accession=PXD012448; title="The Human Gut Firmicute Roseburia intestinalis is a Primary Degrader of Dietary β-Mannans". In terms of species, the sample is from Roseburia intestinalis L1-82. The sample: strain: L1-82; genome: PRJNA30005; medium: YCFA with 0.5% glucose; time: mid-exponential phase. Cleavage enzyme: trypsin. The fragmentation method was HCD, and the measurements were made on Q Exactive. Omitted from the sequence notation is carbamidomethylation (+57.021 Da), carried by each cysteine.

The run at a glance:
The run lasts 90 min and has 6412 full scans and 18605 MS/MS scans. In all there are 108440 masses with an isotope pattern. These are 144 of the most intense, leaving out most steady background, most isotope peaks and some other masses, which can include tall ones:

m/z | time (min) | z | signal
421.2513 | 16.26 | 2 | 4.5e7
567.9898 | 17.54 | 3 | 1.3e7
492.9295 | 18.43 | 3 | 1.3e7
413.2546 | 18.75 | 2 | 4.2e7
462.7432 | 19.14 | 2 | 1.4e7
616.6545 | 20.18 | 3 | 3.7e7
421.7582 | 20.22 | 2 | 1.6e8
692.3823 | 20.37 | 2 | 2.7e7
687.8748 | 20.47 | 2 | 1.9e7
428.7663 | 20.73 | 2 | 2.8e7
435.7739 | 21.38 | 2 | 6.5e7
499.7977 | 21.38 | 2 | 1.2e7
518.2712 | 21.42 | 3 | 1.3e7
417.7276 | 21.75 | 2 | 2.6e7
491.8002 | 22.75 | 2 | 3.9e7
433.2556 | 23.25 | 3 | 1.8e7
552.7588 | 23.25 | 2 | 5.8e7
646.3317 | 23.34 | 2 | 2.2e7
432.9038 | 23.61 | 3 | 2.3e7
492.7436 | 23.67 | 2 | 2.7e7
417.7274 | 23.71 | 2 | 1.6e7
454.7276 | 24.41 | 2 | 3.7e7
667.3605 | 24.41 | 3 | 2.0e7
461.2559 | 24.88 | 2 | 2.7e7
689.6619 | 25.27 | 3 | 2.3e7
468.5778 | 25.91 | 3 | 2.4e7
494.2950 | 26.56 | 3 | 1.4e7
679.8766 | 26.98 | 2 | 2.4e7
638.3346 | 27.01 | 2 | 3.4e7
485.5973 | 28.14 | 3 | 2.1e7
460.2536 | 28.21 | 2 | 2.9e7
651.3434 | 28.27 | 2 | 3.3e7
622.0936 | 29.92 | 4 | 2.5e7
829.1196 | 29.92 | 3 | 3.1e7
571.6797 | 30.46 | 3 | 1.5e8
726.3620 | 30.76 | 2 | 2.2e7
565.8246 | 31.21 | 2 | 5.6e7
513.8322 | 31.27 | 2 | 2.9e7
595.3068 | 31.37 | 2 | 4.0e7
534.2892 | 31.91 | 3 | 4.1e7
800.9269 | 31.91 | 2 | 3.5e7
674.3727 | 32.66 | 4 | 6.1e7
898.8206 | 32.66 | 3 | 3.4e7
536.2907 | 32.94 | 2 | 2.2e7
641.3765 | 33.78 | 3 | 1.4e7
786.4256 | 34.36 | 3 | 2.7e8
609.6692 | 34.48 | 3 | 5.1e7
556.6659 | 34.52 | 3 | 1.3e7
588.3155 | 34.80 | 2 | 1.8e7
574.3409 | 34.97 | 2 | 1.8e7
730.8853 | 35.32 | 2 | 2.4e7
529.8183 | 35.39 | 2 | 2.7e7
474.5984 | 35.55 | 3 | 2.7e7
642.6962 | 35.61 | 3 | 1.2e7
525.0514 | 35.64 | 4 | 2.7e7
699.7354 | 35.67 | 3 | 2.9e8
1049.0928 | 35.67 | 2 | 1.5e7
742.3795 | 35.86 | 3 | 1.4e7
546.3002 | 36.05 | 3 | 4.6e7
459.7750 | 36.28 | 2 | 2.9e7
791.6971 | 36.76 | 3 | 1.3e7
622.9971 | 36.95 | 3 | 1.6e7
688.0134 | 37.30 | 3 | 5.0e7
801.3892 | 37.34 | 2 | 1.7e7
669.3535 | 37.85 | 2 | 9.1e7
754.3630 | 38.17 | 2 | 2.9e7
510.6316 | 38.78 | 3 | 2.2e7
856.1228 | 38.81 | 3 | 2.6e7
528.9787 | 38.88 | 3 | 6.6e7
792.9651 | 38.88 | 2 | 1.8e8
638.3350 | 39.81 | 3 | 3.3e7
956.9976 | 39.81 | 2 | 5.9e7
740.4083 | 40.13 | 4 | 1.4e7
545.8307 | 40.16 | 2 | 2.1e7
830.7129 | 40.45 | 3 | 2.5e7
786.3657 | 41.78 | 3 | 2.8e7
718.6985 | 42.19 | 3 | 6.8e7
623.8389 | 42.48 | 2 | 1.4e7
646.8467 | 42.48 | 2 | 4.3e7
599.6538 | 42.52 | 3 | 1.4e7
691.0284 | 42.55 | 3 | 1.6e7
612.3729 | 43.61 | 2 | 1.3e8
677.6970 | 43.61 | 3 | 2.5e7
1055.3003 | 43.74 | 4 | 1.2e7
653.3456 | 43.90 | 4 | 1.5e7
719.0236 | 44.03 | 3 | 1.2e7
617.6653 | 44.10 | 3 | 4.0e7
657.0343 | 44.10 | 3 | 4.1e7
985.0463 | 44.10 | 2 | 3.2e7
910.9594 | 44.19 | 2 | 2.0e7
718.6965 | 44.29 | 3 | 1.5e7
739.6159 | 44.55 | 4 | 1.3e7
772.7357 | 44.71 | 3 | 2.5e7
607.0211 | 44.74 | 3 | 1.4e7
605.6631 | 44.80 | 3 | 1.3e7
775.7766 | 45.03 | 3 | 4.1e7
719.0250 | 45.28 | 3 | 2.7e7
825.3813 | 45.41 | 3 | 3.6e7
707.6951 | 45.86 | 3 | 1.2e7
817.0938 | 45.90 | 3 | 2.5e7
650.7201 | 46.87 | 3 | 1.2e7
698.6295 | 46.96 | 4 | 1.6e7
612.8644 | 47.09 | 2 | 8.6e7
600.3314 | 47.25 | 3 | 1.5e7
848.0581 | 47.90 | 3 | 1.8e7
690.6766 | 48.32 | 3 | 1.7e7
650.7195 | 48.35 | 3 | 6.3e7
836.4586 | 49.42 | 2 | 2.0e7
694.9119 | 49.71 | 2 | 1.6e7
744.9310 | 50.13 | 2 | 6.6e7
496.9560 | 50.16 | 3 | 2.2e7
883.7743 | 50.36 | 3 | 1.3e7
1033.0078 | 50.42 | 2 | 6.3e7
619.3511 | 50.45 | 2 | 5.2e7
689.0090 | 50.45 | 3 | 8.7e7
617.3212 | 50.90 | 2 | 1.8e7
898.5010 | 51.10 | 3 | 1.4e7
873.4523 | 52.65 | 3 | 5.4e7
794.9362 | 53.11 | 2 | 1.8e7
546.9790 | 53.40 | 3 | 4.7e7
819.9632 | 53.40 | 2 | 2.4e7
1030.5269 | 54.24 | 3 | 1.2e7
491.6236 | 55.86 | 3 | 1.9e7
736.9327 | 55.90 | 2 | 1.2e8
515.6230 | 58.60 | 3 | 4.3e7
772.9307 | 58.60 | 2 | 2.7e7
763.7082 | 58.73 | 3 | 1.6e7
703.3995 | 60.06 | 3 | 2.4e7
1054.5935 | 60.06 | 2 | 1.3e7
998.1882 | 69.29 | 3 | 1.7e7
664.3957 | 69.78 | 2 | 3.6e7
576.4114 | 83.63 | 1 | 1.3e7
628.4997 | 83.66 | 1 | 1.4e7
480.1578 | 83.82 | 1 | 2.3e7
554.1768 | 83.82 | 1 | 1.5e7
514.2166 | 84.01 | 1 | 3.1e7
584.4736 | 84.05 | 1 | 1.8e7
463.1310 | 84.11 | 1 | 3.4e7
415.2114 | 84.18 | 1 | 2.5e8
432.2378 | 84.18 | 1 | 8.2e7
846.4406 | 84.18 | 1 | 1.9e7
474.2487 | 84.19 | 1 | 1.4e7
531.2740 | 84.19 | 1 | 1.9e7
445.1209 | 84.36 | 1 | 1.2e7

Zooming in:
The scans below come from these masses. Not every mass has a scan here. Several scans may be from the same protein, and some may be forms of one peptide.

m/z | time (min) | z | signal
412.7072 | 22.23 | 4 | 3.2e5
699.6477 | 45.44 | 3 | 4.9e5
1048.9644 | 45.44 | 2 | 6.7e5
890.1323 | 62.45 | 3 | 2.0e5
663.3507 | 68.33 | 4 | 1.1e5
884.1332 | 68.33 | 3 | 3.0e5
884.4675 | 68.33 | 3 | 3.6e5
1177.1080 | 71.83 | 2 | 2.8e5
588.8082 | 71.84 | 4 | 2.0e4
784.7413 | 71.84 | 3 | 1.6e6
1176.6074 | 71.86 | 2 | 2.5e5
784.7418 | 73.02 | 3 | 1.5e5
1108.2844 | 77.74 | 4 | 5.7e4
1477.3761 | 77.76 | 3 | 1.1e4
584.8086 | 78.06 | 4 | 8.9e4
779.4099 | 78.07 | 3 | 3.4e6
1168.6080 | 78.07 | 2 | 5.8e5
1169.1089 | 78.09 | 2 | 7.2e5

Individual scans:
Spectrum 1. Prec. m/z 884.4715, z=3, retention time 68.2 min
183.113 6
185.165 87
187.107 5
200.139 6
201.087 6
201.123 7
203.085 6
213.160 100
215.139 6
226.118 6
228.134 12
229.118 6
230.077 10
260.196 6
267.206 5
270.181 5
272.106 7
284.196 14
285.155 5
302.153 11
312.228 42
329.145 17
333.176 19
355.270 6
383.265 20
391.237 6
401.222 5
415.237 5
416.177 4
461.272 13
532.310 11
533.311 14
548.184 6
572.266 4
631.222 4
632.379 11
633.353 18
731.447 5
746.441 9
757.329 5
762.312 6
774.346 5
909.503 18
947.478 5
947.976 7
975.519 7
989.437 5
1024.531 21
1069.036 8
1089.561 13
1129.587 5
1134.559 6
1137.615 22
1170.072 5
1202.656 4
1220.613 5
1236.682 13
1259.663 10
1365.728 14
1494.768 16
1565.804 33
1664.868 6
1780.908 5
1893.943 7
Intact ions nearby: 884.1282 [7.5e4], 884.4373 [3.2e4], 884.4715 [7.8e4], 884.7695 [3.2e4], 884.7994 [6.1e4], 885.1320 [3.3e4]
What each peak is: 333.176 y3; 461.272 y4; 532.310 y5; 633.353 y6; 746.441 y7; 909.503 y8; 1024.531 y9; 1137.615 y10; 1236.682 y11; 1365.728 y12; 1494.768 y13; 1565.804 y14; 1664.868 y15; 1893.943 y17; 947.478 y17(2+); 1069.036 y20(2+); 1134.559 y21(2+); 1170.072 y22(2+); 213.160 b2; 312.228 b3; 383.265 b4; 185.165 a2; 355.270 a4; 187.107 int SV; 200.139 int AK; 201.087 int AE; 201.123 int EV-CO; 203.085 int AM; 215.139 int LT; 229.118 int EV; 230.077 int ND; 284.196 int IVA; 302.153 int VAM; 329.145 int VND; 415.237 int IVAM; 416.177 int SVND; 533.311 y5 isotope; 947.976 y17(2+) isotope
Top hit: VIVAMGSVNDVAEEVIDYLTAKGEK via the M+1 peak
Confidence: probable, 90%
Protein: Pyruvate:ferredoxin oxidoreductase (nifJ, C7GD83)

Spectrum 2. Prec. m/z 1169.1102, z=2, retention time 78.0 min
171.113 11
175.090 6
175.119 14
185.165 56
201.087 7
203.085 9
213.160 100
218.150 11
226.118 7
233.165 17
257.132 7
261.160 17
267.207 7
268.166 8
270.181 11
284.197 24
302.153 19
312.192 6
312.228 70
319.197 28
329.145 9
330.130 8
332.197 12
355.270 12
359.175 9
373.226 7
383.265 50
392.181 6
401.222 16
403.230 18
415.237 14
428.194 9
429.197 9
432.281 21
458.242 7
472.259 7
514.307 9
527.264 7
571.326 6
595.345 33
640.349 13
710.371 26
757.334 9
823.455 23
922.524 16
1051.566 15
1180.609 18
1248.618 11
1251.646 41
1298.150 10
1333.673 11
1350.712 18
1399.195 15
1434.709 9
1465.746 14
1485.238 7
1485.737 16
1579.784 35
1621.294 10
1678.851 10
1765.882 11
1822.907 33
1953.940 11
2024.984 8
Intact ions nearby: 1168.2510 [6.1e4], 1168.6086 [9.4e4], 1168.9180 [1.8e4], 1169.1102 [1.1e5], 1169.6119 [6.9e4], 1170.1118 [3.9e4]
What each peak is: 218.150 y2; 319.197 y3; 432.281 y4; 595.345 y5; 710.371 y6; 823.455 y7; 922.524 y8; 1051.566 y9; 1180.609 y10; 1251.646 y11; 1350.712 y12; 1465.746 y13; 1579.784 y14; 1678.851 y15; 1765.882 y16; 1822.907 y17; 1953.940 y18; 2024.984 y19; 213.160 b2; 312.228 b3; 383.265 b4; 514.307 b5; 571.326 b6; 640.349 b7-H2O; 185.165 a2; 355.270 a4; 171.113 int VA; 175.090 int AM-CO; 201.087 int AE; 203.085 int AM; 284.197 int IVA; 302.153 int VAM; 329.145 int VND; 330.130 int AEE; 359.175 int VAMG; 392.181 int IDY; 415.237 int IVAM; 429.197 int VAEE
Top hit: VIVAMGSVNDVAEEVIDYLTAK via the M+1 peak
Confidence: confident, 99%
Protein: Pyruvate:ferredoxin oxidoreductase (nifJ, C7GD83)

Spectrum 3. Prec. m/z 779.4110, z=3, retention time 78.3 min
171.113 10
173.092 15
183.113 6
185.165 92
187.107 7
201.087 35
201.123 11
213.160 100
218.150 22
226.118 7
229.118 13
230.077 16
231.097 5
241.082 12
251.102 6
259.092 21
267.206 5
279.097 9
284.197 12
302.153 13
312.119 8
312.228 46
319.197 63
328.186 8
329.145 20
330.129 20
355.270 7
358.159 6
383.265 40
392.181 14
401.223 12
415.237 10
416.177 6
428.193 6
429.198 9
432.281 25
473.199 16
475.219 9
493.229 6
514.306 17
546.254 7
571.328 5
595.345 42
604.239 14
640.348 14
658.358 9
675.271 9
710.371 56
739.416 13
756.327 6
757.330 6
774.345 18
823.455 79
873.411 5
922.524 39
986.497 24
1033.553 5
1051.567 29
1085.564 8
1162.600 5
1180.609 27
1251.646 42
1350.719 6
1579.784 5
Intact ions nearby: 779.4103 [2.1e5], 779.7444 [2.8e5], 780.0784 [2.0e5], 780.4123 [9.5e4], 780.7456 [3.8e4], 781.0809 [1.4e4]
What each peak is: 218.150 y2; 319.197 y3; 432.281 y4; 595.345 y5; 710.371 y6; 823.455 y7; 922.524 y8; 1051.567 y9; 1180.609 y10; 1251.646 y11; 1350.719 y12; 1579.784 y14; 213.160 b2; 312.228 b3; 383.265 b4; 514.306 b5; 571.328 b6; 658.358 b7; 986.497 b10; 1085.564 b11; 201.123 y2-NH3; 1033.553 y9-H2O; 1162.600 y10-H2O; 640.348 b7-H2O; 739.416 b8-H2O; 185.165 a2; 355.270 a4; 171.113 int VA; 173.092 int TA; 187.107 int SV; 201.087 int AE; 229.118 int EV; 230.077 int ND; 231.097 int EE-CO; 241.082 int EE-H2O; 251.102 int DY-CO; 259.092 int EE; 279.097 int DY; 284.197 int IVA; 302.153 int VAM; 312.119 int AEE-H2O; 328.186 int VID; 329.145 int VND; 330.129 int AEE; 358.159 int EEV; 392.181 int IDY; 415.237 int IVAM; 416.177 int SVND; 429.198 int VAEE; 493.229 int DYLT
Top hit: VIVAMGSVNDVAEEVIDYLTAK
Confidence: confident, 99%
Protein: Pyruvate:ferredoxin oxidoreductase (nifJ, C7GD83)

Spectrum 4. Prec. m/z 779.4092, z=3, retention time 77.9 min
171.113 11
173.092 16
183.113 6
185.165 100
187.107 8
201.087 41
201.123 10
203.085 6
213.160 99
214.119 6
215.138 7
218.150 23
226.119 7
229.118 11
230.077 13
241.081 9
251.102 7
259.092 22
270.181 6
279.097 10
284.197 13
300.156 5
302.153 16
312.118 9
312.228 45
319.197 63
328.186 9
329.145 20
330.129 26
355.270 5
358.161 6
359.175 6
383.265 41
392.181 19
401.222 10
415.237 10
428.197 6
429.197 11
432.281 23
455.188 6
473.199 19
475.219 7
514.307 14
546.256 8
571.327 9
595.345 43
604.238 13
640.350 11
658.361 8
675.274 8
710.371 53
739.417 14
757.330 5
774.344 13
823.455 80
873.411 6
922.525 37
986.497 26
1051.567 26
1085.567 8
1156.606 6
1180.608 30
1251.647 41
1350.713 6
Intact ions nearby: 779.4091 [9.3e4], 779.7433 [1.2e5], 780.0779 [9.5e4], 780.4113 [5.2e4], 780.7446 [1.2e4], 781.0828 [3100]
The same precursor as scan 3 and at about the same time. Recurring here: scan 3's y5, y6, y7, y8, y9, y10, y11 and y12.
What each peak is: 218.150 y2; 319.197 y3; 432.281 y4; 595.345 y5; 710.371 y6; 823.455 y7; 922.525 y8; 1051.567 y9; 1180.608 y10; 1251.647 y11; 1350.713 y12; 213.160 b2; 312.228 b3; 383.265 b4; 514.307 b5; 571.327 b6; 658.361 b7; 986.497 b10; 1085.567 b11; 1156.606 b12; 201.123 y2-NH3; 640.350 b7-H2O; 739.417 b8-H2O; 185.165 a2; 355.270 a4; 171.113 int VA; 173.092 int TA; 187.107 int SV; 201.087 int AE; 203.085 int AM; 214.119 int VN; 215.138 int LT; 229.118 int EV; 230.077 int ND; 241.081 int EE-H2O; 251.102 int DY-CO; 259.092 int EE; 279.097 int DY; 284.197 int IVA; 300.156 int VAE; 302.153 int VAM; 312.118 int AEE-H2O; 328.186 int VID; 329.145 int VND; 330.129 int AEE; 358.161 int EEV; 359.175 int VAMG; 392.181 int IDY; 415.237 int IVAM; 429.197 int VAEE
Top hit: VIVAMGSVNDVAEEVIDYLTAK
Confidence: confident, 99%
Protein: Pyruvate:ferredoxin oxidoreductase (nifJ, C7GD83)

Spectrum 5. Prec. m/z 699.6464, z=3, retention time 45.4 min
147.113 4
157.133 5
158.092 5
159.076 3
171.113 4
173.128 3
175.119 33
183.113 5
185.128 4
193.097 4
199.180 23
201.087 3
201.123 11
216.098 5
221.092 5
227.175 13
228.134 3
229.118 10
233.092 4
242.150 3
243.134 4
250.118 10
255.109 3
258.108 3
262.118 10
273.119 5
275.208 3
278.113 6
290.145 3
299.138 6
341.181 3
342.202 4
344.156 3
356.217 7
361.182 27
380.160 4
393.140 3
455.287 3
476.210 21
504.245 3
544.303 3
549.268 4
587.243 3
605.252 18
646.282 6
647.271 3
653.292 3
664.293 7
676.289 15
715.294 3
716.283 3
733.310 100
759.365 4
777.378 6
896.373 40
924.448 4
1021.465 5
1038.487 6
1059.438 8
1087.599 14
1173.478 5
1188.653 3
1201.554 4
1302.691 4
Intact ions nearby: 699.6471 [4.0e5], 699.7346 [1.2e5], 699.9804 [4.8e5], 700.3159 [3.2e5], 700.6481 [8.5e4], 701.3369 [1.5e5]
What each peak is: 175.119 y1; 290.145 y2; 361.182 y3; 476.210 y4; 605.252 y5; 676.289 y6; 733.310 y7; 896.373 y8; 1059.438 y9; 1173.478 y10; 587.243 y10(2+); 171.113 b2; 549.268 b5; 664.293 b6; 777.378 b7; 924.448 b8; 1038.487 b9; 1201.554 b10; 158.092 y1-NH3; 273.119 y2-NH3; 344.156 y3-NH3; 715.294 y7-H2O; 716.283 y7-NH3; 646.282 b6-H2O; 647.271 b6-NH3; 759.365 b7-H2O; 1021.465 b9-NH3; 159.076 int GT; 193.097 int YG-CO; 201.087 int AE; 201.123 int DL-CO; 216.098 int TN; 221.092 int YG; 229.118 int DL; 250.118 int NY-CO; 258.108 int GAE; 262.118 int FN; 278.113 int NY; 393.140 int NYD
Top hit: LGTNYDLFNYYGAEDADR
Confidence: confident, 99%
Protein: Pyruvate:ferredoxin oxidoreductase (nifJ, C7GD83)

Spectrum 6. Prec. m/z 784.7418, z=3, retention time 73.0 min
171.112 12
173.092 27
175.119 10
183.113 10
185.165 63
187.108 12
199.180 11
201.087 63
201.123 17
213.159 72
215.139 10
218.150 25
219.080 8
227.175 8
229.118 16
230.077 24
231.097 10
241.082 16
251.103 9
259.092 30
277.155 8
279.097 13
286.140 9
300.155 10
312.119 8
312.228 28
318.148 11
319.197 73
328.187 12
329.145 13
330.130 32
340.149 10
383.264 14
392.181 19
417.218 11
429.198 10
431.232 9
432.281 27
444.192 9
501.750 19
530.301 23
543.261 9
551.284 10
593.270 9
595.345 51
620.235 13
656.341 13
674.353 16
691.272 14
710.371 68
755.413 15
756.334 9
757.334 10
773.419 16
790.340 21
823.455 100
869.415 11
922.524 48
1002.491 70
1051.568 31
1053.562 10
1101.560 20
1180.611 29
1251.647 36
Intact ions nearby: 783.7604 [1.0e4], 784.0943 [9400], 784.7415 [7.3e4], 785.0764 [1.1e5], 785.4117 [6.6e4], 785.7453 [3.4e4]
Relative to scan 3, this peptide measures about 15.99 Da heavier. Shared peaks include that scan's y4, y5, y6, y7, y8, y9, y10 and y11. Shifted by that mass: that scan's b5 to 530.301, b7 to 674.353, b10 to 1002.491, b11 to 1101.560.
What each peak is: 218.150 y2; 319.197 y3; 432.281 y4; 595.345 y5; 710.371 y6; 823.455 y7; 922.524 y8; 1051.568 y9; 1180.611 y10; 1251.647 y11; 213.159 b2; 312.228 b3; 383.264 b4; 530.301 b5; 674.353 b7; 773.419 b8; 1002.491 b10; 1101.560 b11; 201.123 y2-NH3; 656.341 b7-H2O; 755.413 b8-H2O; 185.165 a2; 171.112 int VA; 173.092 int TA; 187.108 int SV; 201.087 int AE; 215.139 int LT; 219.080 int AM[Oxidation]; 229.118 int EV; 230.077 int ND; 231.097 int EE-CO; 241.082 int EE-H2O; 251.103 int DY-CO; 259.092 int EE; 277.155 int YL; 279.097 int DY; 286.140 int DVA; 300.155 int VAE; 312.119 int AEE-H2O; 318.148 int VAM[Oxidation]; 328.187 int VID; 329.145 int VND; 330.130 int AEE; 392.181 int IDY; 429.198 int VAEE; 431.232 int IVAM[Oxidation]
Top hit: VIVAM[Oxidation]GSVNDVAEEVIDYLTAK
Confidence: confident, 99%
Protein: Pyruvate:ferredoxin oxidoreductase (nifJ, C7GD83)

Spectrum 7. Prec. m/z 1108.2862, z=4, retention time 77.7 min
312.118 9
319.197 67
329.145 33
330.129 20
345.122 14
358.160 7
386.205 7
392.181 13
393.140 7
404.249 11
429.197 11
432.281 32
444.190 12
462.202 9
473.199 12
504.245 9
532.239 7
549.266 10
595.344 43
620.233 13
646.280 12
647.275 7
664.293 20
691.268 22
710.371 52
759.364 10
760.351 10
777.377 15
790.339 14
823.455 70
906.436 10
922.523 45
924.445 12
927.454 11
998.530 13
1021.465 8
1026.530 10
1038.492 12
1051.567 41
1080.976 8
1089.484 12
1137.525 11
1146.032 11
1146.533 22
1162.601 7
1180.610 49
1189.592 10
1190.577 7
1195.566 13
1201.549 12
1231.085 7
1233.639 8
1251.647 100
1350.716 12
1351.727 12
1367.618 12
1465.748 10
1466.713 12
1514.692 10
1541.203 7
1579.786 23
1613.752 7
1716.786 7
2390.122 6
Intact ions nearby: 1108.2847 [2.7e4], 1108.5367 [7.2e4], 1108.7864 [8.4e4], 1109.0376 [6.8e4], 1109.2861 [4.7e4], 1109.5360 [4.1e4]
Compared with scan 6, this peptide measures about 2077.91 Da heavier. Shared peaks include that scan's y4, y5, y6, y7, y8, y9, y10 and y11. Moved by the same mass: scan 6's b3 to 2390.122 (b21 here).
What each peak is: 319.197 y3; 432.281 y4; 595.344 y5; 710.371 y6; 823.455 y7; 922.523 y8; 1051.567 y9; 1180.610 y10; 1251.647 y11; 1350.716 y12; 1465.748 y13; 1579.786 y14; 386.205 b4; 549.266 b5; 664.293 b6; 777.377 b7; 924.445 b8; 1038.492 b9; 1201.549 b10; 1089.484 b19(2+); 1146.032 b20(2+); 2390.122 b21; 1195.566 b21(2+); 1231.085 b22(2+); 1162.601 y10-H2O; 1233.639 y11-H2O; 532.239 b5-NH3; 646.280 b6-H2O; 759.364 b7-H2O; 760.351 b7-NH3; 906.436 b8-H2O; 1021.465 b9-NH3; 1080.976 b19-NH3(2+); 1137.525 b20-NH3(2+); 1367.618 b25-H2O(2+); 312.118 int AEE-H2O; 329.145 int VND; 330.129 int AEE; 358.160 int EEV; 392.181 int YDL; 393.140 int NYD; 429.197 int VAEE; 1146.533 b20(2+) isotope; 1351.727 y12 isotope
Top hit: LGTNYDLFNYYGAEDADRVIVAM[Oxidation]GSVNDVAEEVIDYLTAK
Confidence: confident, 99%
Protein: Pyruvate:ferredoxin oxidoreductase (nifJ, C7GD83)

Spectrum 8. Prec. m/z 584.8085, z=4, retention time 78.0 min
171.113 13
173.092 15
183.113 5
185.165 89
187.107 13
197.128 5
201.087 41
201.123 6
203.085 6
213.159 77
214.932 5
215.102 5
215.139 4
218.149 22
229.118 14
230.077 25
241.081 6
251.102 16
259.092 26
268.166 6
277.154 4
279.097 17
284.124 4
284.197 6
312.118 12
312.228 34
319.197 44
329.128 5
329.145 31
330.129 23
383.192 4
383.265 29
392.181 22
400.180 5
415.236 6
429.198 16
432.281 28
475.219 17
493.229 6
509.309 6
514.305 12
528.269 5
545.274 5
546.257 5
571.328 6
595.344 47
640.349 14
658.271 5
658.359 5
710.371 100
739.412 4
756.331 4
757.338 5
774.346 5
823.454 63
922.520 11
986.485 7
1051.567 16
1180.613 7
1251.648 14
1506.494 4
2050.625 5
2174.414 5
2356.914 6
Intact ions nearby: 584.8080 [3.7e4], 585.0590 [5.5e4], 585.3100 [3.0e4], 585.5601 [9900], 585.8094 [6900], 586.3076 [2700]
Same neutral mass as scan 4, at another charge and at about the same time. Recurring here: scan 4's y4, y5, y6, y7, y8, y9, y10 and y11.
What each peak is: 218.149 y2; 319.197 y3; 432.281 y4; 595.344 y5; 710.371 y6; 823.454 y7; 922.520 y8; 1051.567 y9; 1180.613 y10; 1251.648 y11; 213.159 b2; 312.228 b3; 383.265 b4; 514.305 b5; 571.328 b6; 658.359 b7; 201.123 y2-NH3; 640.349 b7-H2O; 739.412 b8-H2O; 185.165 a2; 171.113 int VA; 173.092 int TA; 187.107 int SV; 197.128 int LT-H2O; 201.087 int AE; 203.085 int AM; 215.102 int DV; 215.139 int LT; 229.118 int EV; 230.077 int ND; 241.081 int EE-H2O; 251.102 int DY-CO; 259.092 int EE; 277.154 int YL; 279.097 int DY; 284.197 int IVA; 312.118 int AEE-H2O; 329.145 int VND; 330.129 int AEE; 392.181 int IDY; 400.180 int NDVA; 415.236 int IVAM; 429.198 int VAEE; 493.229 int DYLT
Top hit: VIVAMGSVNDVAEEVIDYLTAK
Confidence: confident, 99%
Protein: Pyruvate:ferredoxin oxidoreductase (nifJ, C7GD83)

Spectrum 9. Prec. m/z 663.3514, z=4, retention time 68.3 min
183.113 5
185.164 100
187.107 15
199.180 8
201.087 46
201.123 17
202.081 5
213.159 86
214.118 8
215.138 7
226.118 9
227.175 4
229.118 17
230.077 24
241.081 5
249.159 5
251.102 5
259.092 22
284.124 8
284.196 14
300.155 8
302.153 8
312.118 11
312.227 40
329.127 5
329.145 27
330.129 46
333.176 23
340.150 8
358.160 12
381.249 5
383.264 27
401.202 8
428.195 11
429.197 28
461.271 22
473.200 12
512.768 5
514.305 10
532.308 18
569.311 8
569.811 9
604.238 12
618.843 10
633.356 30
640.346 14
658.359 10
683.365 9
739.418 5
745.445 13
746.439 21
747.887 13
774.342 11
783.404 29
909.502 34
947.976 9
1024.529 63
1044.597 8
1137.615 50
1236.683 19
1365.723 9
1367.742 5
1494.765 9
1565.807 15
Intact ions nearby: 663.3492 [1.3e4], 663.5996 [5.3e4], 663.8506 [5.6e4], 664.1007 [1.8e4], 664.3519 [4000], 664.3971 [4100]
Compared with scan 3, the neutral mass is about 314.17 Da heavier. Recurring here: that scan's b2, b3, b4, b5 and b7. Moved by the same mass: scan 3's y2 to 532.308 (y5 here), y3 to 633.356 (y6 here), y4 to 746.439 (y7 here), y5 to 909.502 (y8 here), y6 to 1024.529 (y9 here).
What each peak is: 333.176 y3; 461.271 y4; 532.308 y5; 633.356 y6; 746.439 y7; 909.502 y8; 1024.529 y9; 512.768 y9(2+); 1137.615 y10; 569.311 y10(2+); 1236.683 y11; 618.843 y11(2+); 1365.723 y12; 683.365 y12(2+); 1494.765 y13; 747.887 y13(2+); 1565.807 y14; 783.404 y14(2+); 213.159 b2; 312.227 b3; 383.264 b4; 514.305 b5; 658.359 b7; 640.346 b7-H2O; 739.418 b8-H2O; 185.164 a2; 187.107 int SV; 201.087 int AE; 201.123 int EV-CO; 202.081 int ND-CO; 214.118 int VN; 215.138 int LT; 229.118 int EV; 230.077 int ND; 241.081 int EE-H2O; 259.092 int EE; 284.196 int IVA; 300.155 int VAE; 302.153 int VAM; 312.118 int AEE-H2O; 329.145 int VND; 330.129 int AEE; 340.150 int EEV-H2O; 358.160 int EEV; 429.197 int VAEE; 569.811 y10(2+) isotope
Top hit: VIVAMGSVNDVAEEVIDYLTAKGEK
Confidence: confident, 99%
Protein: Pyruvate:ferredoxin oxidoreductase (nifJ, C7GD83)

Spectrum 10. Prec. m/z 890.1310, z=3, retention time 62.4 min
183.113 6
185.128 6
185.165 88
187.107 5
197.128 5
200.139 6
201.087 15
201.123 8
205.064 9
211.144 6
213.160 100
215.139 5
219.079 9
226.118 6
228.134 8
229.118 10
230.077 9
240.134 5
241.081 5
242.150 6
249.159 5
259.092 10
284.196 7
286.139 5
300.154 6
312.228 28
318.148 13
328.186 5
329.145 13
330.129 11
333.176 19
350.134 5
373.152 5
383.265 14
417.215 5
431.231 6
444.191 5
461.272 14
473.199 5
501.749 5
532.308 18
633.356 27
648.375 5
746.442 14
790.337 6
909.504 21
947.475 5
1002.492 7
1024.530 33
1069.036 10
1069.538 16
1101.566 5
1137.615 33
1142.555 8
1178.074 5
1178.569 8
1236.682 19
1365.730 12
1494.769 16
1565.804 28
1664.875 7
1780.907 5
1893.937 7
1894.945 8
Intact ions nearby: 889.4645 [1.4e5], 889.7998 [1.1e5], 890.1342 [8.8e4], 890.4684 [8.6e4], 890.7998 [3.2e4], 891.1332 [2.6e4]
What each peak is: 333.176 y3; 461.272 y4; 532.308 y5; 633.356 y6; 746.442 y7; 909.504 y8; 1024.530 y9; 1137.615 y10; 1236.682 y11; 1365.730 y12; 1494.769 y13; 1565.804 y14; 1664.875 y15; 1893.937 y17; 947.475 y17(2+); 1069.036 y20(2+); 1142.555 y21(2+); 1178.074 y22(2+); 213.160 b2; 312.228 b3; 383.265 b4; 1002.492 b10; 1101.566 b11; 185.165 a2; 187.107 int SV; 197.128 int LT-H2O; 200.139 int AK; 201.087 int AE; 201.123 int EV-CO; 205.064 int M[Oxidation]G; 215.139 int LT; 219.079 int AM[Oxidation]; 229.118 int EV; 230.077 int ND; 241.081 int EE-H2O; 259.092 int EE; 284.196 int IVA; 286.139 int DVA; 300.154 int VAE; 318.148 int VAM[Oxidation]; 328.186 int VID; 329.145 int VND; 330.129 int AEE; 431.231 int IVAM[Oxidation]; 1069.538 y20(2+) isotope; 1178.569 y22(2+) isotope; 1894.945 y17 isotope
Top hit: VIVAM[Oxidation]GSVNDVAEEVIDYLTAKGEK via the M+2 peak
Confidence: confident, 99%
Protein: Pyruvate:ferredoxin oxidoreductase (nifJ, C7GD83)

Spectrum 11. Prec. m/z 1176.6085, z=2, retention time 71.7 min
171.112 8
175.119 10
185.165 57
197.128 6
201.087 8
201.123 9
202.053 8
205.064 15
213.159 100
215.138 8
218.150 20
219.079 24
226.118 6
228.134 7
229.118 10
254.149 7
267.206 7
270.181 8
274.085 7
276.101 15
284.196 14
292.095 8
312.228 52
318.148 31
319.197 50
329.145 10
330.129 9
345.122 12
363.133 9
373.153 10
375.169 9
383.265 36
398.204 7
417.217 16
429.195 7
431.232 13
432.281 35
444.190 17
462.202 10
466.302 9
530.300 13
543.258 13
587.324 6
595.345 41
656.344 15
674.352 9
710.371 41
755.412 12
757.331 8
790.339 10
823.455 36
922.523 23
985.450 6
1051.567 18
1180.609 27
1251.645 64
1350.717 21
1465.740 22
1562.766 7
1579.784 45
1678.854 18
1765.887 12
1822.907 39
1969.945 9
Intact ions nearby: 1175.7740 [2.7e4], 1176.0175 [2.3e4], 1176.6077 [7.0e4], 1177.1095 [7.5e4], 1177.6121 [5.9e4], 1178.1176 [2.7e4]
Same neutral mass as scan 6, at another charge. Shared peaks include that scan's y4, y5, y6, y7, y8, y9, y10 and y11.
What each peak is: 218.150 y2; 319.197 y3; 432.281 y4; 595.345 y5; 710.371 y6; 823.455 y7; 922.523 y8; 1051.567 y9; 1180.609 y10; 1251.645 y11; 1350.717 y12; 1465.740 y13; 1579.784 y14; 1678.854 y15; 1765.887 y16; 1822.907 y17; 1969.945 y18; 213.159 b2; 312.228 b3; 383.265 b4; 530.300 b5; 587.324 b6; 674.352 b7; 201.123 y2-NH3; 1562.766 y14-NH3; 466.302 b5-CH4SO; 656.344 b7-H2O; 755.412 b8-H2O; 185.165 a2; 171.112 int VA; 197.128 int LT-H2O; 201.087 int AE; 205.064 int M[Oxidation]G; 215.138 int LT; 219.079 int AM[Oxidation]; 229.118 int EV; 274.085 int M[Oxidation]GS-H2O; 276.101 int AM[Oxidation]G; 284.196 int IVA; 292.095 int M[Oxidation]GS; 318.148 int VAM[Oxidation]; 329.145 int VND; 330.129 int AEE; 363.133 int AM[Oxidation]GS; 375.169 int VAM[Oxidation]G; 429.195 int VAEE; 431.232 int IVAM[Oxidation]
Top hit: VIVAM[Oxidation]GSVNDVAEEVIDYLTAK
Confidence: confident, 99%
Protein: Pyruvate:ferredoxin oxidoreductase (nifJ, C7GD83)

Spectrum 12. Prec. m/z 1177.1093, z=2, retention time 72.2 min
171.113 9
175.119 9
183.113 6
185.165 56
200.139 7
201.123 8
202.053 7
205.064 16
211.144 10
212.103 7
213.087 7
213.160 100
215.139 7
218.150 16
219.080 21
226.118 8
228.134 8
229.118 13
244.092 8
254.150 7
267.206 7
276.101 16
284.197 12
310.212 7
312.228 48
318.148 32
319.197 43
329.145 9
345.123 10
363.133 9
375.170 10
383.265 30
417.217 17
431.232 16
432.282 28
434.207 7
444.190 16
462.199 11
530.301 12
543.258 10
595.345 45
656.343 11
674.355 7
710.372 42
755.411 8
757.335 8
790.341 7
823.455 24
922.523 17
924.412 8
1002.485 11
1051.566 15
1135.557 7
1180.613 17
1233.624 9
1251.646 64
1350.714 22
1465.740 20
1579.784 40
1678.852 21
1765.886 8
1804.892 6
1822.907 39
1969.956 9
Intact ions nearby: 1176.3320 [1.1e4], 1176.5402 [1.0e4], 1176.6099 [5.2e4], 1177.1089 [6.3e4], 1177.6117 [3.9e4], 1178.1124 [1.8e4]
What each peak is: 218.150 y2; 319.197 y3; 432.282 y4; 595.345 y5; 710.372 y6; 823.455 y7; 922.523 y8; 1051.566 y9; 1180.613 y10; 1251.646 y11; 1350.714 y12; 1465.740 y13; 1579.784 y14; 1678.852 y15; 1765.886 y16; 1822.907 y17; 1969.956 y18; 213.160 b2; 312.228 b3; 383.265 b4; 530.301 b5; 674.355 b7; 1002.485 b10; 200.139 y2-H2O; 201.123 y2-NH3; 1233.624 y11-H2O; 1804.892 y17-H2O; 656.343 b7-H2O; 755.411 b8-H2O; 185.165 a2; 171.113 int VA; 205.064 int M[Oxidation]G; 215.139 int LT; 219.080 int AM[Oxidation]; 229.118 int EV; 276.101 int AM[Oxidation]G; 284.197 int IVA; 318.148 int VAM[Oxidation]; 329.145 int VND; 363.133 int AM[Oxidation]GS; 375.170 int VAM[Oxidation]G; 431.232 int IVAM[Oxidation]
Top hit: VIVAM[Oxidation]GSVNDVAEEVIDYLTAK via the M+1 peak
Confidence: confident, 99%
Protein: Pyruvate:ferredoxin oxidoreductase (nifJ, C7GD83)

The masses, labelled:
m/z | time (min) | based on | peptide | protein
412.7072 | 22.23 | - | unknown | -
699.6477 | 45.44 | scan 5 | LGTNYDLFNYYGAEDADR | nifJ
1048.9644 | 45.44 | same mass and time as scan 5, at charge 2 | LGTNYDLFNYYGAEDADR | nifJ
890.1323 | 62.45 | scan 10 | VIVAM[Oxidation]GSVNDVAEEVIDYLTAKGEK via the M+2 peak | nifJ
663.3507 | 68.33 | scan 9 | VIVAMGSVNDVAEEVIDYLTAKGEK | nifJ
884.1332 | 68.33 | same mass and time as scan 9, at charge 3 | VIVAMGSVNDVAEEVIDYLTAKGEK | nifJ
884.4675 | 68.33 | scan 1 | VIVAMGSVNDVAEEVIDYLTAKGEK via the M+1 peak | nifJ
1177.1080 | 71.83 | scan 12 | VIVAM[Oxidation]GSVNDVAEEVIDYLTAK via the M+1 peak | nifJ
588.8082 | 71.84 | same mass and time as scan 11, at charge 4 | VIVAM[Oxidation]GSVNDVAEEVIDYLTAK | nifJ
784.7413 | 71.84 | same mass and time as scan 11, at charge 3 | VIVAM[Oxidation]GSVNDVAEEVIDYLTAK | nifJ
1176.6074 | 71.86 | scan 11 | VIVAM[Oxidation]GSVNDVAEEVIDYLTAK | nifJ
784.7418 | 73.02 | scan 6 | VIVAM[Oxidation]GSVNDVAEEVIDYLTAK | nifJ
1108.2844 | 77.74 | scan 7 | LGTNYDLFNYYGAEDADRVIVAM[Oxidation]GSVNDVAEEVIDYLTAK | nifJ
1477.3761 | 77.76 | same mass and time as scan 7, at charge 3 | LGTNYDLFNYYGAEDADRVIVAM[Oxidation]GSVNDVAEEVIDYLTAK | nifJ
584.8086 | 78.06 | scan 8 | VIVAMGSVNDVAEEVIDYLTAK | nifJ
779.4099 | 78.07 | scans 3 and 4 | VIVAMGSVNDVAEEVIDYLTAK | nifJ
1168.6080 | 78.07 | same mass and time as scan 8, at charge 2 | VIVAMGSVNDVAEEVIDYLTAK | nifJ
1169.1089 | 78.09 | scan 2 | VIVAMGSVNDVAEEVIDYLTAK via the M+1 peak | nifJ

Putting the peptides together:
- Scans 1, 2, 3, 4, 5, 6, 7, 8, 9, 10, 11 and 12: 4 peptides of Pyruvate:ferredoxin oxidoreductase (nifJ, C7GD83). These scans cover residues 254-296 of its 1181 residues.